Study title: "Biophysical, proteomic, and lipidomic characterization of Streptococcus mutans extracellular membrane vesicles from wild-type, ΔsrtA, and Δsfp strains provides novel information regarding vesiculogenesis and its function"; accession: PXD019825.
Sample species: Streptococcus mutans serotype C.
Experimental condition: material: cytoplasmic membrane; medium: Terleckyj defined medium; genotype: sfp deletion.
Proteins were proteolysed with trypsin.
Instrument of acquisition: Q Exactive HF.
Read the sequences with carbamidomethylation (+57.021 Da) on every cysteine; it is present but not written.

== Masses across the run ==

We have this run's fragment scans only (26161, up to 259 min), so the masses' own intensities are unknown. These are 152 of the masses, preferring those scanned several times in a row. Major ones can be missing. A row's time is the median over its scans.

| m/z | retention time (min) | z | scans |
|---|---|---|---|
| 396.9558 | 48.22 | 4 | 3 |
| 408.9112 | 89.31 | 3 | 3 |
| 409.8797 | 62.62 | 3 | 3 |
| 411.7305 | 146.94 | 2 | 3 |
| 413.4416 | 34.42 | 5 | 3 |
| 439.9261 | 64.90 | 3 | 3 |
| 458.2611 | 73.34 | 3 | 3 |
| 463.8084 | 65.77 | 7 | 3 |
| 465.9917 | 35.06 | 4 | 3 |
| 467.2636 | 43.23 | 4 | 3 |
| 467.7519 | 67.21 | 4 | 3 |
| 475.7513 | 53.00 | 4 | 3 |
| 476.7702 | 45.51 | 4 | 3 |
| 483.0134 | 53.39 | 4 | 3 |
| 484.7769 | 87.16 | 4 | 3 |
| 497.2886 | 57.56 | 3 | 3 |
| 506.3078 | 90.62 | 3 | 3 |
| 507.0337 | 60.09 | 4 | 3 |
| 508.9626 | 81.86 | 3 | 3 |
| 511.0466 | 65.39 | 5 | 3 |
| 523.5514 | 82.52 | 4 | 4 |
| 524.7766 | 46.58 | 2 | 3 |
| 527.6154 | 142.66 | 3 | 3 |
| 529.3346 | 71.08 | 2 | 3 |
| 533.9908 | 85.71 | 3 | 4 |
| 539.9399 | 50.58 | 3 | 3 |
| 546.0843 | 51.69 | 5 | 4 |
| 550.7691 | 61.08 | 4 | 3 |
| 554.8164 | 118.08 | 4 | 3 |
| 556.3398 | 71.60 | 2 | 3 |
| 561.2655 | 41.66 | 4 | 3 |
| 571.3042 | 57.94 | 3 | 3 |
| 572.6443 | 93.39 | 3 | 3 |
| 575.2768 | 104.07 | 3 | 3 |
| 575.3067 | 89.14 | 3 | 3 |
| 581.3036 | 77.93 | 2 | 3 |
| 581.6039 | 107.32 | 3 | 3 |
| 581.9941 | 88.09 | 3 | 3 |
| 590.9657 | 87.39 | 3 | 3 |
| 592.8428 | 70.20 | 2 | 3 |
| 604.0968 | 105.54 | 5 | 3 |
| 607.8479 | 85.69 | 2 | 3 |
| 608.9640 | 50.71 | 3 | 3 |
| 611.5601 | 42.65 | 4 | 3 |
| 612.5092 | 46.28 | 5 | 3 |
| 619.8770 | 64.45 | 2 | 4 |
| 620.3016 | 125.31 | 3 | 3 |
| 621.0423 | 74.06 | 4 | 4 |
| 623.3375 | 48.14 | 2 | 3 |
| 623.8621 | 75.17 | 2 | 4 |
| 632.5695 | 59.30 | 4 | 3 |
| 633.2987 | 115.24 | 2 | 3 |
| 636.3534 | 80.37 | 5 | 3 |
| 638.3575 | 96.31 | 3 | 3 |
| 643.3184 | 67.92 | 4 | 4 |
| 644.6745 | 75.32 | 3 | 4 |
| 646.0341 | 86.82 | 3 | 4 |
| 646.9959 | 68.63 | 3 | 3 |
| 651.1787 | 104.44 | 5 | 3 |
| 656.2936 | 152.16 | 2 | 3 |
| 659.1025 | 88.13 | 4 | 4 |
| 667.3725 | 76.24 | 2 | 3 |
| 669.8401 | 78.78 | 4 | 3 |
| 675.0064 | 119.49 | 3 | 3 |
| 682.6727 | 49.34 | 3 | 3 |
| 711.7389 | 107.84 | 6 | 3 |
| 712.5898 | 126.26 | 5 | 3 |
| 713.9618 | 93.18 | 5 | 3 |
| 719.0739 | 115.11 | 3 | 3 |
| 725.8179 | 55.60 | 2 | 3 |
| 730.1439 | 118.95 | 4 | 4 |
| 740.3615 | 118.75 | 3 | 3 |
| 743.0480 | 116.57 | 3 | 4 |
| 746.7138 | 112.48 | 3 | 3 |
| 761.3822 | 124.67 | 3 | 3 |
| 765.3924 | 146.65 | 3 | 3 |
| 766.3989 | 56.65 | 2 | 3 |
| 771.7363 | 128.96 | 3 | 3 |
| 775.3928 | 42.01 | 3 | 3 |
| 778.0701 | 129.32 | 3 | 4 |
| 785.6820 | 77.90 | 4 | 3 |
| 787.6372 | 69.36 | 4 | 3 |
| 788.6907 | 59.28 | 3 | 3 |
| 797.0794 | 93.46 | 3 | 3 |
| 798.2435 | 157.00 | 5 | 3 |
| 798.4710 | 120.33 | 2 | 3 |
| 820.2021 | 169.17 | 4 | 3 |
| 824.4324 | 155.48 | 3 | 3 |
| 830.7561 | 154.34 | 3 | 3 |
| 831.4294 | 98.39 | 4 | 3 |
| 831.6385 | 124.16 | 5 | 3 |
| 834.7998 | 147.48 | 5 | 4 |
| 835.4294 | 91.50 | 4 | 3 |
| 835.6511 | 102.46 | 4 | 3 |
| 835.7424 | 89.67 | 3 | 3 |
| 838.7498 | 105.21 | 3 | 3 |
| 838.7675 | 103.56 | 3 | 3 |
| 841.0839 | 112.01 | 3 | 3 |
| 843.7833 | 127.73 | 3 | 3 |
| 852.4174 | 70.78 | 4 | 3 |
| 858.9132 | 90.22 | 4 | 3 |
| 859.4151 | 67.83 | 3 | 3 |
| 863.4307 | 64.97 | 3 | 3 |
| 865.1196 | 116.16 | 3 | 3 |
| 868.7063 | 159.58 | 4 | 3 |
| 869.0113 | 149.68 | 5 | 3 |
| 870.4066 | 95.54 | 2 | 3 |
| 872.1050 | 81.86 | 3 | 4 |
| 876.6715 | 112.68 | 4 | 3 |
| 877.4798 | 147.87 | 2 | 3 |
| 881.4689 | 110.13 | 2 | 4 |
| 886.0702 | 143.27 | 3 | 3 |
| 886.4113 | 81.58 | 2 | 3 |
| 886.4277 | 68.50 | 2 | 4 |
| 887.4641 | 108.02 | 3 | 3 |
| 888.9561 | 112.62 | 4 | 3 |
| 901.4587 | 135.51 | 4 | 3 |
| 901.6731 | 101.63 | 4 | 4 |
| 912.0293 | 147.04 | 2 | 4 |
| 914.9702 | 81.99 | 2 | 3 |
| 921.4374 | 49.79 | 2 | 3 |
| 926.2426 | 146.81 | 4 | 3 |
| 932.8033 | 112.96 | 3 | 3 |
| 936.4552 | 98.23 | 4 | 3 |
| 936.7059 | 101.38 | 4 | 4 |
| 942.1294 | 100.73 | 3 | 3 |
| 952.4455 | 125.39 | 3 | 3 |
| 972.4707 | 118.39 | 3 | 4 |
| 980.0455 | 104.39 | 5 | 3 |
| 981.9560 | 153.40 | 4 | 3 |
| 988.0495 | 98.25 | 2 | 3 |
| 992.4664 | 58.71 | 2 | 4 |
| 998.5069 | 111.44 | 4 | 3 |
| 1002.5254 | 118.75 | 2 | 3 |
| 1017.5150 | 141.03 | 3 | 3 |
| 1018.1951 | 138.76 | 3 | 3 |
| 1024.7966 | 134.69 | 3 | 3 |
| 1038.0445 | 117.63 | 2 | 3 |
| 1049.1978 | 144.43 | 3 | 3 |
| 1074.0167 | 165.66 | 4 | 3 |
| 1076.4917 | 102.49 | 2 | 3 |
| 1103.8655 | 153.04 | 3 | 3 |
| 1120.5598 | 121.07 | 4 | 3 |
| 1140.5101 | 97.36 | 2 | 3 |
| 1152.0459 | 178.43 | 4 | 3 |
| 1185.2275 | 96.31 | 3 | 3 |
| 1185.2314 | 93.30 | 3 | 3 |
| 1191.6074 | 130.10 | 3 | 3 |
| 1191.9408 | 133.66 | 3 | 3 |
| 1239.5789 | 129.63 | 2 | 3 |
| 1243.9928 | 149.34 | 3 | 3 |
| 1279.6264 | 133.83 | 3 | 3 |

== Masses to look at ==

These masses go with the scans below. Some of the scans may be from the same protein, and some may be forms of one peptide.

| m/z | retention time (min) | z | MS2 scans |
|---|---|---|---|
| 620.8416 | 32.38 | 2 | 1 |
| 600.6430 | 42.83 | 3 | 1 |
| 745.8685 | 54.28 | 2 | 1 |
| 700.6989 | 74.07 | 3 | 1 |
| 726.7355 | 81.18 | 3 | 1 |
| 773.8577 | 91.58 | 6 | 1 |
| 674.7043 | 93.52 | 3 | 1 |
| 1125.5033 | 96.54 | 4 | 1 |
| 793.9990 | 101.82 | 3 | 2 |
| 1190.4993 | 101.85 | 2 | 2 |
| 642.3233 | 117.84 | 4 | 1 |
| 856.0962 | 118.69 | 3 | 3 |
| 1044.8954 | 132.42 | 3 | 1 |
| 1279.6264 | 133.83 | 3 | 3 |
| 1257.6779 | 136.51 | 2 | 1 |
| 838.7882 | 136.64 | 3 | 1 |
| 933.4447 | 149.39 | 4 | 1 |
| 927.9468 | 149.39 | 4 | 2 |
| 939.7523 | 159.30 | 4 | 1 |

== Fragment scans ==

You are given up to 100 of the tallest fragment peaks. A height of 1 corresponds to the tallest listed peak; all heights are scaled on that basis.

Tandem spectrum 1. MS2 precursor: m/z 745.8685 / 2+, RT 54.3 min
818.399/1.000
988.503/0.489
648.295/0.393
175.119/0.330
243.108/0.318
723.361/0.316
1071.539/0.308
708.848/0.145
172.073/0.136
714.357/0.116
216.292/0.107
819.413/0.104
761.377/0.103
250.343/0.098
Candidates, best first:
- GNALM(ox)GIGIGTGEER (confidence 99%)
Protein: Cell division protein FtsZ (ftsZ, Q8DVD9)
Ions assigned: {"b2": 172.073, "y1": 175.119, "b3": 243.108, "y6": 648.295, "y14-NH3++": 708.848, "y7": 761.377, "y8": 818.399, "y10": 988.503, "y11-CH4SO": 1071.539}

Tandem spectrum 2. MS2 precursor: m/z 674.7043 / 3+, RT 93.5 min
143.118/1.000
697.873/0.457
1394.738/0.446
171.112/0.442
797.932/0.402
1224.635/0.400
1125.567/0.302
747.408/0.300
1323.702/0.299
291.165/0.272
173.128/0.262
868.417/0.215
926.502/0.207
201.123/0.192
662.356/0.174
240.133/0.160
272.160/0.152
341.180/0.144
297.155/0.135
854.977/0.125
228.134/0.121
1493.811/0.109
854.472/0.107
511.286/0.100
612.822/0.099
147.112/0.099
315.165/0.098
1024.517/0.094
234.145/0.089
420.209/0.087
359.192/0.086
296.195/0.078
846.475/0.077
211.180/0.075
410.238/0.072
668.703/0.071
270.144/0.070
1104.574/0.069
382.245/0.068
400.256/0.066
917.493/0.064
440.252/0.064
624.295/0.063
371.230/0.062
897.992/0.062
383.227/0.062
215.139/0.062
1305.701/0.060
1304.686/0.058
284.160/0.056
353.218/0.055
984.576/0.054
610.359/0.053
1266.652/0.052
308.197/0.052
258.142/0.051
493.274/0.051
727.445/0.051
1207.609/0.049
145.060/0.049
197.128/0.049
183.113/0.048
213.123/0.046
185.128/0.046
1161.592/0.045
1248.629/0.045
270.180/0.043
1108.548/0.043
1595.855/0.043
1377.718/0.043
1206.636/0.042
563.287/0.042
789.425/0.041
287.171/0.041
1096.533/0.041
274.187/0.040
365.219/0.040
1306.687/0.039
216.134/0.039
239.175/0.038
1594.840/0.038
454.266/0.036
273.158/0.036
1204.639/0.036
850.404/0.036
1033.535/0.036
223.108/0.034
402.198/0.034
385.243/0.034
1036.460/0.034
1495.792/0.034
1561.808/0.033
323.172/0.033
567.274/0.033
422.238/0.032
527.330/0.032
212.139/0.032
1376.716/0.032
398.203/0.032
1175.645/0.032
Candidates, best first:
- GLGSLTVAVVTRPFGFEGSK (confidence 99%)
Protein: Cell division protein FtsZ (ftsZ, Q8DVD9)
Ions assigned: {"a2": 143.118, "int(GS)": 145.060, "y1": 147.112, "b2": 171.112, "int(SL-CO)": 173.128, "int(SL-H2O)": 183.113, "int(LT-H2O)": 197.128, "int(SL)": 201.123, "int(LT)": 215.139, "y2-H2O": 216.134, "b3": 228.134, "y2": 234.145, "int(LGS-H2O)": 240.133, "int(LGS)": 258.142, "int(VAV)": 270.180, "int(TVA)": 272.160, "y3-H2O": 273.158, "a4": 287.171, "y3": 291.165, "b4-H2O": 297.155, "b4": 315.165, "int(GSLT)": 359.192, "int(LGSL)": 371.230, "int(LTVA)": 385.243, "y4-H2O": 402.198, "b5-H2O": 410.238, "y4": 420.209, "b6-H2O": 511.286, "y10++": 563.287, "y5": 567.274, "b7-H2O": 610.359, "y11++": 612.822, "y6": 624.295, "y12++": 662.356, "precursor-H2O+++": 668.703, "y13++": 697.873, "y14++": 747.408, "y15-NH3++": 789.425, "y15++": 797.932, "y8-H2O": 850.404, "y16++": 854.472, "y16++ isotope": 854.977, "y8": 868.417, "y17++": 897.992, "y18-H2O++": 917.493, "y18++": 926.502, "y9": 1024.517, "y10-NH3": 1108.548, "y10": 1125.567, "y11-NH3": 1207.609, "y11": 1224.635, "y12-H2O": 1305.701, "y12-NH3": 1306.687, "y12": 1323.702, "y13-NH3": 1377.718, "y13": 1394.738, "y14": 1493.811}

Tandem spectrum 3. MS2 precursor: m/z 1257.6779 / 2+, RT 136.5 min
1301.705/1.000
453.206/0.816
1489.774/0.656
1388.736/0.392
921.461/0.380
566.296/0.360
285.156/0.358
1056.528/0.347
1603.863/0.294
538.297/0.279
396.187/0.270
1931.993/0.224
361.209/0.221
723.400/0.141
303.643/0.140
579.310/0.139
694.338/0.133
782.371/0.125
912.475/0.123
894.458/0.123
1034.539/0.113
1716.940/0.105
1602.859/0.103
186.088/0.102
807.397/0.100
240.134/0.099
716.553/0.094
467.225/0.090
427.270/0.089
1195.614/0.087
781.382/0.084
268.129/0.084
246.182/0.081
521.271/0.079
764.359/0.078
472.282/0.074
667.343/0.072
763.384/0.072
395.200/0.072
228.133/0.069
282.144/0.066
Candidates, best first:
- QGVQGITDLITSPGLINLDFADVK (confidence 99%)
Protein: Cell division protein FtsZ (ftsZ, Q8DVD9)
Ions assigned: {"b2": 186.088, "int(VQ)": 228.133, "y2": 246.182, "b3-NH3": 268.129, "b3": 285.156, "y3": 361.209, "b4-H2O": 395.200, "b4-NH3": 396.187, "b5-NH3": 453.206, "b6-NH3": 566.296, "y5": 579.310, "b7-NH3": 667.343, "y6": 694.338, "b8-H2O": 781.382, "b8-NH3": 782.371, "b9-H2O": 894.458, "b9": 912.475, "y8": 921.461, "y9": 1034.539, "b12-H2O": 1195.614, "y12": 1301.705, "y13": 1388.736, "y14": 1489.774, "y15": 1602.859}

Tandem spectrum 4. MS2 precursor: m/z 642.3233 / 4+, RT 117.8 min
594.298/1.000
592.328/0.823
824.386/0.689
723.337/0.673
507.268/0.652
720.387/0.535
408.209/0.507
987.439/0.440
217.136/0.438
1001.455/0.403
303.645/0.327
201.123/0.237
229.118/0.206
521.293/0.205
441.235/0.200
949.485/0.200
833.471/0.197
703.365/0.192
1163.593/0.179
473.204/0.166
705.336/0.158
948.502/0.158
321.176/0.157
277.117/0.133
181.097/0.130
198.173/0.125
Candidates, best first:
- MIDEGVAGVEFIAANTDIQALSSSK (confidence 90%)
Protein: Cell division protein FtsZ (ftsZ, Q8DVD9)
Ions assigned: {"int(LS)": 201.123, "a2": 217.136, "int(ID)": 229.118, "int(EF)": 277.117, "y3": 321.176, "y4": 408.209, "y5": 521.293, "y6": 592.328, "y7-NH3": 703.365, "y7": 720.387, "y8": 833.471, "y9": 948.502, "b10": 1001.455, "y11": 1163.593}

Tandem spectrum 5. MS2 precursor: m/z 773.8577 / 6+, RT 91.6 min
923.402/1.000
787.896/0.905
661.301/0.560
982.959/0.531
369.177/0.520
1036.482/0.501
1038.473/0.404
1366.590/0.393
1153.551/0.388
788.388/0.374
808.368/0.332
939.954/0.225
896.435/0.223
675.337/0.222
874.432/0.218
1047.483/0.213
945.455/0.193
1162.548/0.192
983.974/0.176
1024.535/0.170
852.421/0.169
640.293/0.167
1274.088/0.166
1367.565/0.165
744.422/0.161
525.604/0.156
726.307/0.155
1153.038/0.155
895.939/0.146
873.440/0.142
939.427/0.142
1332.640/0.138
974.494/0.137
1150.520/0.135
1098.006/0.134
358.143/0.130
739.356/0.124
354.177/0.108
Candidates, best first:
- RQNFDFDLNESPEMPAAEPQQTQSSSEPQQSAFGDWNLRR (confidence 90%)
Protein: Cell division protein FtsZ (ftsZ, Q8DVD9)
Ions assigned: {"int(PQQ)": 354.177, "int(PEM)": 358.143, "int(PAAE)": 369.177, "y13+++": 525.604, "b10++": 640.293, "b5": 661.301, "y11++": 675.337, "y12++": 739.356, "y5": 744.422, "y13++": 787.896, "b6": 808.368, "y14++": 852.421, "y15++": 895.939, "y15++ isotope": 896.435, "b7": 923.402, "y17++": 982.959, "b8": 1036.482, "y18-NH3++": 1038.473, "b9": 1150.520, "y20-NH3++": 1153.038, "y22++": 1274.088, "y11-NH3": 1332.640, "b11": 1366.590}

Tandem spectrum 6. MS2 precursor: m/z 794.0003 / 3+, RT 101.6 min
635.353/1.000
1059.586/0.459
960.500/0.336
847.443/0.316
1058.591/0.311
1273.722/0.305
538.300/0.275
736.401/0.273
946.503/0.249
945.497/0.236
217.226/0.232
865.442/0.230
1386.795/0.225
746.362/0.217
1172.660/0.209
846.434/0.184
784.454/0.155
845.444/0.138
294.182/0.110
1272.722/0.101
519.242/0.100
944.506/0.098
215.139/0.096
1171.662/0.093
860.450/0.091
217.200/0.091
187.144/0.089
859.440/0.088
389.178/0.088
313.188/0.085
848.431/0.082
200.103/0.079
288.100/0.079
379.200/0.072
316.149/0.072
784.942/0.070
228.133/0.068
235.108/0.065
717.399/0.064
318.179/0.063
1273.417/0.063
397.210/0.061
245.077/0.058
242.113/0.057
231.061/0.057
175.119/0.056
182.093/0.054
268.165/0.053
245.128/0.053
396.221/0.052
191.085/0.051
Candidates, best first:
- MSSFSADSDDDDELETPPFFK (confidence 90%)
Protein: Cell division protein FtsZ (ftsZ, Q8DVD9)
Ions assigned: {"a2": 191.085, "b3-H2O": 288.100, "y2": 294.182, "y5++": 318.179, "y4": 538.300, "y5": 635.353, "y6": 736.401, "y7": 865.442, "b12": 1273.417}
Apparently also in the isolation window: VDTVNASELPGSFVTINLDQEK (3+), giving b3 316.149, y4 519.242, y6 746.362, y8 960.500

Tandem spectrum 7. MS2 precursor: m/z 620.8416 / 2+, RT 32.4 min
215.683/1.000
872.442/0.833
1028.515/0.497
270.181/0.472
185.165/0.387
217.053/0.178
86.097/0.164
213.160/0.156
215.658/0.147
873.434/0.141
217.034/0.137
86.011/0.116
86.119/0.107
Candidates, best first:
- VIGVGGGGGNAINR (confidence 60%)
Protein: Cell division protein FtsZ (ftsZ, Q8DVD9), if the peptide is right
Ions assigned: {"immonium L/I": 86.097, "a2": 185.165, "b2": 213.160, "b3": 270.181, "y10": 872.442, "y12": 1028.515}

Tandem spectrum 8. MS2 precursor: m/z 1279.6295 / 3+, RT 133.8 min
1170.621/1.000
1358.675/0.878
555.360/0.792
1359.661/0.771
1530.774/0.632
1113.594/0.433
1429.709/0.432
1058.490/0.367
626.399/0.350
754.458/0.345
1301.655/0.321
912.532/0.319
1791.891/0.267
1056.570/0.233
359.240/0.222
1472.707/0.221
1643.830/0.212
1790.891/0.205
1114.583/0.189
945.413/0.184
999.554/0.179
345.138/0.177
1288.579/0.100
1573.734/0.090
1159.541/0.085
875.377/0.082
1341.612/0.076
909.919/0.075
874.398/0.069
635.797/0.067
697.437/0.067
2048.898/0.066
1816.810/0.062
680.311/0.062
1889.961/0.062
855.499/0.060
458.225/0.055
Candidates, best first:
- KAAEESEEALTEALTGADMVFITAGMGGGSGTGAAPVIAR (confidence 99%)
Protein: Cell division protein FtsZ (ftsZ, Q8DVD9)
Ions assigned: {"int(TGAD)": 345.138, "y3": 359.240, "y5": 555.360, "y6": 626.399, "b12-H2O++": 635.797, "b13++": 680.311, "y7": 697.437, "y8": 754.458, "y9": 855.499, "y10": 912.532, "b9": 945.413, "y11": 999.554, "y12": 1056.570, "b10": 1058.490, "y13": 1113.594, "b11": 1159.541, "y14": 1170.621, "b12": 1288.579, "y15": 1301.655, "b13-H2O": 1341.612, "y16": 1358.675, "y17": 1429.709, "b14": 1472.707, "y18": 1530.774, "b15": 1573.734, "y19": 1643.830, "y20": 1790.891, "y20 isotope": 1791.891, "b18": 1816.810, "y21": 1889.961}

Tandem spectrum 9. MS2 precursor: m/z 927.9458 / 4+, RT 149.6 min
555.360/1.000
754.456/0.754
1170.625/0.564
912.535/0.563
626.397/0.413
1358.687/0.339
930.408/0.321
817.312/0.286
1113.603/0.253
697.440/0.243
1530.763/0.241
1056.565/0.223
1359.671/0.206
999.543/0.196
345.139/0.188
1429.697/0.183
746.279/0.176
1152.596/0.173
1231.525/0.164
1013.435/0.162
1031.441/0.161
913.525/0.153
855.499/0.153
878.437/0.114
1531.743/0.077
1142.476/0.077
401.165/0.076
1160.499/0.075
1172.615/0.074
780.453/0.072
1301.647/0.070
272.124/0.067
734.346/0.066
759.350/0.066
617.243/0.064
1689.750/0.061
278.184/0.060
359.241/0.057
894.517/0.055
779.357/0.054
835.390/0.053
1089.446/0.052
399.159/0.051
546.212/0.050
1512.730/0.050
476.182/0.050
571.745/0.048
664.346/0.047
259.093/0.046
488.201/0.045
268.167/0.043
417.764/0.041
Relative to scan 8, this peptide measures about 128.11 Da lighter. Recurring here: that scan's y11, y12, y13, y14, y15, y16, y17 and y18. Shifted by that mass: that scan's b9 to 817.312 (b8 here), b11 to 1031.441 (b10 here).
Candidates, best first:
- AAEESEEALTEALTGADMVFITAGMGGGSGTGAAPVIAR (confidence 99%)
Protein: Cell division protein FtsZ (ftsZ, Q8DVD9)
Ions assigned: {"int(EE)": 259.093, "int(APV)": 268.167, "b3": 272.124, "y5++": 278.184, "int(TGAD)": 345.139, "y3": 359.241, "b4": 401.165, "b5": 488.201, "y5": 555.360, "b6": 617.243, "y6": 626.397, "y7": 697.440, "b7": 746.279, "y8": 754.456, "b8": 817.312, "y9": 855.499, "y10-H2O": 894.517, "y10": 912.535, "b9": 930.408, "y11": 999.543, "b10-H2O": 1013.435, "b10": 1031.441, "y12": 1056.565, "y13": 1113.603, "b11-H2O": 1142.476, "y14-H2O": 1152.596, "b11": 1160.499, "y14": 1170.625, "b12": 1231.525, "y15": 1301.647, "y16": 1358.687, "y17": 1429.697, "y18-H2O": 1512.730, "y18": 1530.763}

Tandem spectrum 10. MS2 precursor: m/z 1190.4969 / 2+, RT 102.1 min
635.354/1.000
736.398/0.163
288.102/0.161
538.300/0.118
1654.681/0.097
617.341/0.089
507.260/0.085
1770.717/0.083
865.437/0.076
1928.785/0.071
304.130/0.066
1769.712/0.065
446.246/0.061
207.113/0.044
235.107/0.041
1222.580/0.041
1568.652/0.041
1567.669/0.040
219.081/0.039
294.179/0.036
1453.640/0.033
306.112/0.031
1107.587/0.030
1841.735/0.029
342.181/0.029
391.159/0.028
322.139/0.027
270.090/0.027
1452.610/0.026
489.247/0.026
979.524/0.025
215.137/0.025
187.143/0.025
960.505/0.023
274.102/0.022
The same neutral mass as scan 6, at another charge. Shared peaks include scan 6's y2, y4, y5, y6 and y7.
Candidates, best first:
- MSSFSADSDDDDELETPPFFK (confidence 99%)
Protein: Cell division protein FtsZ (ftsZ, Q8DVD9)
Ions assigned: {"int(SF-CO)": 207.113, "b2": 219.081, "int(SF)": 235.107, "int(SAD)": 274.102, "b3-H2O": 288.102, "y2": 294.179, "int(SSF-H2O)": 304.130, "b3": 306.112, "int(SSF)": 322.139, "int(PPF)": 342.181, "int(PPFF)": 489.247, "y4": 538.300, "y5": 635.354, "y6": 736.398, "y7": 865.437, "y8-H2O": 960.505, "y9": 1107.587, "y10": 1222.580, "y13": 1567.669, "y14": 1654.681, "y15": 1769.712, "y15 isotope": 1770.717}

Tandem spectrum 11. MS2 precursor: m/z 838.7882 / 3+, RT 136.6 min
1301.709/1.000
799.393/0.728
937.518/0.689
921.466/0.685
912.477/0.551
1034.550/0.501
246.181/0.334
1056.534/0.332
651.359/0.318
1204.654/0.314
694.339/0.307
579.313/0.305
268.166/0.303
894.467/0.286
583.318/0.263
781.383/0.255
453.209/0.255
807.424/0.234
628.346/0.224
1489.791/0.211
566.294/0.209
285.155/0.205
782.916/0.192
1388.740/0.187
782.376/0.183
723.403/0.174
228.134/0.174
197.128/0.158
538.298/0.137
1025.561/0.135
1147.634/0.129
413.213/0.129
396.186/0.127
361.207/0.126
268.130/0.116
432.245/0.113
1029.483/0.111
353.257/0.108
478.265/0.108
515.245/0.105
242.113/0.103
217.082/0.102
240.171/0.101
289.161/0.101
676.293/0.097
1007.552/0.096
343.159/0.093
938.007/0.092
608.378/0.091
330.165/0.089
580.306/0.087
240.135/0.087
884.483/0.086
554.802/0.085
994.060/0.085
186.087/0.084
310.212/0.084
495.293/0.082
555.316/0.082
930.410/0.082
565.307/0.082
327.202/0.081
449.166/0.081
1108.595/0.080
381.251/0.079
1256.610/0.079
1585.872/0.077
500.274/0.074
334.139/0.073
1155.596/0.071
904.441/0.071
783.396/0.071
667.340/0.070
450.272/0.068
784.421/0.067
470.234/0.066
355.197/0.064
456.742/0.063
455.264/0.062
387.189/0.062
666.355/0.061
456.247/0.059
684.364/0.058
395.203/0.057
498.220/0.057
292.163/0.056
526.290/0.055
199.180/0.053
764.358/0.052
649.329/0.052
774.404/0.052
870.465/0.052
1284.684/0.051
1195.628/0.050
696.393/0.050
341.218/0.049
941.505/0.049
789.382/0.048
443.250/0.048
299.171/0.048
The same neutral mass as scan 3, at another charge and at about the same time. Recurring here: scan 3's y3, y5, y6, y8, y9, y12, y13 and y14.
Candidates, best first:
- QGVQGITDLITSPGLINLDFADVK (confidence 99%)
Protein: Cell division protein FtsZ (ftsZ, Q8DVD9)
Ions assigned: {"b2": 186.087, "int(TD)": 217.082, "int(VQ)": 228.134, "int(SPG)": 242.113, "y2": 246.181, "b3-NH3": 268.130, "int(PGL)": 268.166, "b3": 285.155, "int(QGI)": 299.171, "int(ITD)": 330.165, "int(DFA)": 334.139, "int(LIN)": 341.218, "int(NLD)": 343.159, "int(SPGL)": 355.197, "y3": 361.207, "int(PGLI)": 381.251, "int(GITD)": 387.189, "b4-H2O": 395.203, "b4-NH3": 396.186, "b4": 413.213, "y4": 432.245, "int(ITDL)": 443.250, "int(DFAD)": 449.166, "b5-NH3": 453.209, "int(INLD)": 456.247, "b5": 470.234, "int(PGLIN)": 495.293, "b6-H2O": 565.307, "b6-NH3": 566.294, "y5": 579.313, "b6": 583.318, "int(PGLINL)": 608.378, "y12++": 651.359, "b7-H2O": 666.355, "b7-NH3": 667.340, "b7": 684.364, "y6": 694.339, "b8-H2O": 781.383, "b8": 799.393, "y7": 807.424, "a9": 884.483, "b9-H2O": 894.467, "y8-NH3": 904.441, "b9": 912.477, "y8": 921.466, "b10-H2O": 1007.552, "b10": 1025.561, "y9": 1034.550, "b11-H2O": 1108.595, "y10": 1147.634, "b12-H2O": 1195.628, "y11": 1204.654, "y12-NH3": 1284.684, "y12": 1301.709, "y13": 1388.740, "y14": 1489.791}

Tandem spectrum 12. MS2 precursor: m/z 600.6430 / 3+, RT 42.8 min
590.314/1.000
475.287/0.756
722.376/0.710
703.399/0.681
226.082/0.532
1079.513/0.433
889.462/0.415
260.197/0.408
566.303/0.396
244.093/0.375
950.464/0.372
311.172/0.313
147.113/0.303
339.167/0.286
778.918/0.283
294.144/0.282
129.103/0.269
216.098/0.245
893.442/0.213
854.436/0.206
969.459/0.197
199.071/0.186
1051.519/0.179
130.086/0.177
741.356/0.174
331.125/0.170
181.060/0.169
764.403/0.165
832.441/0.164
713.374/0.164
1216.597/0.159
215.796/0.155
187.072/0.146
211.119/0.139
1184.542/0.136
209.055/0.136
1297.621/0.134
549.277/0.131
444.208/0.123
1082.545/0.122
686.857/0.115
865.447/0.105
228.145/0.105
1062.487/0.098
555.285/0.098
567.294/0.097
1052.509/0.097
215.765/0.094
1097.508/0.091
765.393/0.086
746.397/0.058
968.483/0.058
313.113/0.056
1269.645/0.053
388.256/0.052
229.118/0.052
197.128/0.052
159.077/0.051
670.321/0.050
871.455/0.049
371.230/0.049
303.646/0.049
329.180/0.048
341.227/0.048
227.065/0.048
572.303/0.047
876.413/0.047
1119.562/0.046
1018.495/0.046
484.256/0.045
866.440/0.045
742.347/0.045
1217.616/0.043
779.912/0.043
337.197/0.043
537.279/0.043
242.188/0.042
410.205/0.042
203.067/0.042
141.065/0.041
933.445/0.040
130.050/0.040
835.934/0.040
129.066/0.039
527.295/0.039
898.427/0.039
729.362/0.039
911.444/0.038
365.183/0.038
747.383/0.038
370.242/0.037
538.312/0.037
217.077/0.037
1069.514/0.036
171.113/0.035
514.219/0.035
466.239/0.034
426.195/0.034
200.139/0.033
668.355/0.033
Candidates, best first:
- ENIARPTEGEIDSQLK (confidence 99%)
Protein: Cell division protein FtsZ (ftsZ, Q8DVD9)
Ions assigned: {"y1-H2O": 129.103, "y1-NH3": 130.086, "y1": 147.113, "int(EG-CO)": 159.077, "int(EG)": 187.072, "int(DS)": 203.067, "a2": 216.098, "b2-H2O": 226.082, "b2-NH3": 227.065, "int(AR)": 228.145, "int(ID)": 229.118, "y2-H2O": 242.188, "b2": 244.093, "y2": 260.197, "int(DSQ-H2O)": 313.113, "a3": 329.180, "int(DSQ)": 331.125, "b3-H2O": 339.167, "int(IAR)": 341.227, "y3-H2O": 370.242, "y3-NH3": 371.230, "y3": 388.256, "b4-H2O": 410.205, "int(IDSQ)": 444.208, "y4": 475.287, "b5-H2O": 566.303, "b5-NH3": 567.294, "y5-H2O": 572.303, "y5": 590.314, "y12++": 686.857, "y6": 703.399, "y13-H2O++": 713.374, "y13++": 722.376, "b7-H2O": 764.403, "b7-NH3": 765.393, "y14++": 778.918, "y7": 832.441, "y15++": 835.934, "y8-H2O": 871.455, "y8": 889.462, "b8-H2O": 893.442, "b9-H2O": 950.464, "b9": 968.483, "b10-H2O": 1079.513, "y10": 1119.562, "y11": 1216.597}

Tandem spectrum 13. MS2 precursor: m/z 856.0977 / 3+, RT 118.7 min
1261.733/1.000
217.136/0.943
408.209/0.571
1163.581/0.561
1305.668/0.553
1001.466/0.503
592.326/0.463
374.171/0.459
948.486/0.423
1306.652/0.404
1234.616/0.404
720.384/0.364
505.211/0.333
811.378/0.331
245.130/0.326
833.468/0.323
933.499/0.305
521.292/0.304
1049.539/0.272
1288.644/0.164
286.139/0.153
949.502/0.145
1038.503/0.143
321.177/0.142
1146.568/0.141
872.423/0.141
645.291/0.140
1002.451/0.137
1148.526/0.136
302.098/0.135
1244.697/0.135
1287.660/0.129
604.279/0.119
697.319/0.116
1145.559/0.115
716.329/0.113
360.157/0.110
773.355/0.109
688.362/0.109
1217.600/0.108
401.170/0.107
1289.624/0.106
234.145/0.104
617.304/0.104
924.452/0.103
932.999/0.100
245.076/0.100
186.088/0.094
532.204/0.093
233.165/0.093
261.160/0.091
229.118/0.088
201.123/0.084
The same neutral mass as scan 4, at another charge. Recurring here: scan 4's y3, y4, y5, y6, y7, y8, y9 and y11.
Candidates, best first:
- MIDEGVAGVEFIAANTDIQALSSSK (confidence 99%)
Protein: Cell division protein FtsZ (ftsZ, Q8DVD9)
Ions assigned: {"int(AN)": 186.088, "int(LS)": 201.123, "a2": 217.136, "int(ID)": 229.118, "int(FI-CO)": 233.165, "y2": 234.145, "int(DE)": 245.076, "b2": 245.130, "int(FI)": 261.160, "int(EGV)": 286.139, "int(DEG)": 302.098, "y3": 321.177, "b3": 360.157, "y4": 408.209, "y5": 521.292, "y6": 592.326, "b6": 645.291, "b7": 716.329, "y7": 720.384, "b8": 773.355, "y8": 833.468, "b9": 872.423, "y9": 948.486, "b10": 1001.466, "y10": 1049.539, "y11-H2O": 1145.559, "y11-NH3": 1146.568, "b11": 1148.526, "y11": 1163.581, "y12-NH3": 1217.600, "y12": 1234.616, "y13-H2O": 1287.660, "y13-NH3": 1288.644, "y13": 1305.668}

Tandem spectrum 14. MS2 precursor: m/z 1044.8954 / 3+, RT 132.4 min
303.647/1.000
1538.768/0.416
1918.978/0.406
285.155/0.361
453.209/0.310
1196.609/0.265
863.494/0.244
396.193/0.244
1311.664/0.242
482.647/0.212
Candidates, best first:
- QGVQGITDLITSPGLINLDFADVKTVMASK as its M+1 isotope (confidence 60%)
Protein: Cell division protein FtsZ (ftsZ, Q8DVD9), if the peptide is right
Ions assigned: {"b3": 285.155, "b4-NH3": 396.193, "b5-NH3": 453.209, "y8": 863.494, "b12-NH3": 1196.609, "y12": 1311.664, "y14": 1538.768, "b19-NH3": 1918.978}

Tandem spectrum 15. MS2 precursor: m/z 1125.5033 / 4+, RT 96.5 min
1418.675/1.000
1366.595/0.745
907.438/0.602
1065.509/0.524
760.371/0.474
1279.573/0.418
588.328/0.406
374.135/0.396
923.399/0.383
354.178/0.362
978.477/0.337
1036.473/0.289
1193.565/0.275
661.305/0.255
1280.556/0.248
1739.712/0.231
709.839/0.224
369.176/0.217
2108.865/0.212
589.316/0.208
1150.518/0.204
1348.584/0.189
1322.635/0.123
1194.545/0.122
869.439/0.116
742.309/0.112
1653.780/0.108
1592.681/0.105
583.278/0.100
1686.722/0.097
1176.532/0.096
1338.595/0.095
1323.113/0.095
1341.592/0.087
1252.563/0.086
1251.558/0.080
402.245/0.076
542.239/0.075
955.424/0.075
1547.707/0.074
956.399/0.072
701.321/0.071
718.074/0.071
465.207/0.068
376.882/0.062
Candidates, best first:
- RQNFDFDLNESPEM(ox)PAAEPQQTQSSSEPQQSAFGDWNLR as its M+1 isotope (confidence 65%)
- RQNFDFDLNESPEMPSAEPQQTQSSSEPQQSAFGDWNLR as its M+1 isotope (confidence 20%)
The fragments do not clearly separate these candidates.
Protein: Cell division protein FtsZ (ftsZ, Q8DVD9), if the peptide is right
Ions assigned (first sequence): {"int(PQQ)": 354.178, "int(PAAE)": 369.176, "int(PEM(ox))": 374.135, "y3": 402.245, "int(PQQTQ)": 583.278, "y4": 588.328, "b5": 661.305, "y12-NH3++": 701.321, "y12++": 709.839, "y6": 760.371, "y7": 907.438, "b7": 923.399, "y8": 978.477, "b8": 1036.473, "y9": 1065.509, "b9": 1150.518, "y10-NH3": 1176.532, "y10": 1193.565, "y22-H2O++": 1251.558, "b10": 1279.573, "y24-NH3++": 1323.113, "a11": 1338.595, "b11-H2O": 1348.584, "b11": 1366.595, "y12": 1418.675, "y13": 1547.707, "b13": 1592.681, "b14": 1739.712}

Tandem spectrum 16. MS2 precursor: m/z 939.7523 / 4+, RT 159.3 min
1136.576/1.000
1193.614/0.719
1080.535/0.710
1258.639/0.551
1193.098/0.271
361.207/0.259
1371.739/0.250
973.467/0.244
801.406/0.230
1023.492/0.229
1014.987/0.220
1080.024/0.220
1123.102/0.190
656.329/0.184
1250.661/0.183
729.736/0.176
Candidates, best first:
- RGNYAIEGINELRDEVDTLLIISNNNLLEIVDK (confidence 60%)
Protein: Cell division protein FtsZ (ftsZ, Q8DVD9), if the peptide is right
Ions assigned: {"y3": 361.207, "b14++": 801.406, "b18-NH3++": 1014.987, "b18++": 1023.492, "b19++": 1080.024, "b20++": 1136.576, "b21++": 1193.098, "y11": 1258.639, "y12": 1371.739}

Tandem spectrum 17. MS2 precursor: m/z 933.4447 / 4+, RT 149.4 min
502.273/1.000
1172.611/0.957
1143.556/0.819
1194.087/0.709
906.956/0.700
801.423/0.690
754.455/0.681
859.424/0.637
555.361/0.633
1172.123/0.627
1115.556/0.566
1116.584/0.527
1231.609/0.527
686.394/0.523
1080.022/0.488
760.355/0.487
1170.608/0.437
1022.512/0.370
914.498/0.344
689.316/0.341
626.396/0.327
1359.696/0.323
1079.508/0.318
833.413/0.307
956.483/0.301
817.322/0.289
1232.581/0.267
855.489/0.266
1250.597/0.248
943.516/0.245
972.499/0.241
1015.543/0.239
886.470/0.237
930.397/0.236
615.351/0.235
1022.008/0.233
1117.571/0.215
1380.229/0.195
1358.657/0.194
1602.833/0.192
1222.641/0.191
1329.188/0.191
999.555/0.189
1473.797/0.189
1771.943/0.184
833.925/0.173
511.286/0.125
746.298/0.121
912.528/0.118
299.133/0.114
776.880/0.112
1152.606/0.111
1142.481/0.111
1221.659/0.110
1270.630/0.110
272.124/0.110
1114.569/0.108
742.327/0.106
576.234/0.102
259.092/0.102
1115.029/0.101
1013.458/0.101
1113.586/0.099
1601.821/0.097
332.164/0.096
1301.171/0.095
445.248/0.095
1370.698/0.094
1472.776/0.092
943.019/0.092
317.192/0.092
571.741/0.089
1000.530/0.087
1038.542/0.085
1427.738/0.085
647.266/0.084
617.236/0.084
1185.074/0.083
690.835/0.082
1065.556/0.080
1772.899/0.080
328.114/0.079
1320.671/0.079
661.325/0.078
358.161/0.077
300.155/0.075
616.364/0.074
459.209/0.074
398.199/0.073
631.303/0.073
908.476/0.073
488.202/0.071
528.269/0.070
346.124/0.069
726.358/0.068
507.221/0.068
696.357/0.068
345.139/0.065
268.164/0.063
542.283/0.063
Candidates, best first: none found

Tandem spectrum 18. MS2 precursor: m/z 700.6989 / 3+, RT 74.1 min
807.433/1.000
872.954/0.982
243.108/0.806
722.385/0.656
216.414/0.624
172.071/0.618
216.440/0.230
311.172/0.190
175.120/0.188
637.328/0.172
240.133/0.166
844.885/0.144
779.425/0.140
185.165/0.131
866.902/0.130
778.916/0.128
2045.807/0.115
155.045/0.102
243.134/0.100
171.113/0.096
Compared with scan 1, the neutral mass is about 609.35 Da heavier. The peaks in common include scan 1's b2, b3 and y1.
Candidates, best first:
- GNALMGIGIGTGEERVVEAAR (confidence 90%)
Protein: Cell division protein FtsZ (ftsZ, Q8DVD9)
Ions assigned: {"b2-NH3": 155.045, "int(GI)": 171.113, "b2": 172.071, "y1": 175.120, "b3": 243.108, "y12++": 637.328, "y14++": 722.385, "y15++": 778.916, "y16++": 807.433, "y17++": 872.954}

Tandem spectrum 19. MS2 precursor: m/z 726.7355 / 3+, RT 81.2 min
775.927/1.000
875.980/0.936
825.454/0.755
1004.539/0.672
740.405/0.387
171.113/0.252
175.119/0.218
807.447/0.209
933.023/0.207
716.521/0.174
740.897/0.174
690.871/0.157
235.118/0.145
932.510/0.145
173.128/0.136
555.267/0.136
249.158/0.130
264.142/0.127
Compared with scan 2, the neutral mass is about 156.09 Da heavier. Recurring here: scan 2's b2. Shifted by that mass, divided by the ion's charge: scan 2's y11++ to 690.871 (y12++ here), y12++ to 740.405 (y13++ here), y13++ to 775.927 (y14++ here), y14++ to 825.454 (y15++ here), y15++ to 875.980 (y16++ here).
Candidates, best first:
- GLGSLTVAVVTRPFGFEGSKR (confidence 90%)
Protein: Cell division protein FtsZ (ftsZ, Q8DVD9)
Ions assigned: {"b2": 171.113, "y1": 175.119, "y12++": 690.871, "y13++": 740.405, "y14++": 775.927, "y15++": 825.454, "y16++": 875.980, "y17++": 932.510, "y19++": 1004.539}

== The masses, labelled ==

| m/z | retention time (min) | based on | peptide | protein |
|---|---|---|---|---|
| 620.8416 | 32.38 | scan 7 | VIGVGGGGGNAINR (uncertain) | ftsZ, if the peptide is right |
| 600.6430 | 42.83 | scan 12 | ENIARPTEGEIDSQLK | ftsZ |
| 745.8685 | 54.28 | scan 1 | GNALM(ox)GIGIGTGEER | ftsZ |
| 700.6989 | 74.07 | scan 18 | GNALMGIGIGTGEERVVEAAR | ftsZ |
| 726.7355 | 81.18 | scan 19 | GLGSLTVAVVTRPFGFEGSKR | ftsZ |
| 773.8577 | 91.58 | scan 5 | RQNFDFDLNESPEMPAAEPQQTQSSSEPQQSAFGDWNLRR | ftsZ |
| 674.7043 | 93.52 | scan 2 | GLGSLTVAVVTRPFGFEGSK | ftsZ |
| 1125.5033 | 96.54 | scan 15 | RQNFDFDLNESPEM(ox)PAAEPQQTQSSSEPQQSAFGDWNLR as its M+1 isotope (uncertain) | ftsZ, if the peptide is right |
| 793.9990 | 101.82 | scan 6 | MSSFSADSDDDDELETPPFFK | ftsZ |
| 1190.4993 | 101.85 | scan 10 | MSSFSADSDDDDELETPPFFK | ftsZ |
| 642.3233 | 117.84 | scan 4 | MIDEGVAGVEFIAANTDIQALSSSK | ftsZ |
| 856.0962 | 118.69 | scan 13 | MIDEGVAGVEFIAANTDIQALSSSK | ftsZ |
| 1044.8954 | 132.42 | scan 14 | QGVQGITDLITSPGLINLDFADVKTVMASK as its M+1 isotope (uncertain) | ftsZ, if the peptide is right |
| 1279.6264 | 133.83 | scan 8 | KAAEESEEALTEALTGADMVFITAGMGGGSGTGAAPVIAR | ftsZ |
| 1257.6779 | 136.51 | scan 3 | QGVQGITDLITSPGLINLDFADVK | ftsZ |
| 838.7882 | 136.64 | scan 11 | QGVQGITDLITSPGLINLDFADVK | ftsZ |
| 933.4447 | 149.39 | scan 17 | unassigned | - |
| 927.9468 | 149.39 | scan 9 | AAEESEEALTEALTGADMVFITAGMGGGSGTGAAPVIAR | ftsZ |
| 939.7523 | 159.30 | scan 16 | RGNYAIEGINELRDEVDTLLIISNNNLLEIVDK (uncertain) | ftsZ, if the peptide is right |

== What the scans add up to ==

- Scans 1, 2, 3, 4, 5, 6, 8, 9, 10, 11, 12, 13, 18 and 19: 11 peptides of Cell division protein FtsZ (ftsZ, Q8DVD9). These scans cover residues 31-55, 81-120, 124-144, 193-216, 223-243 and 356-432 of its 434 residues. Scans 7, 14, 15 and 16 may belong here too.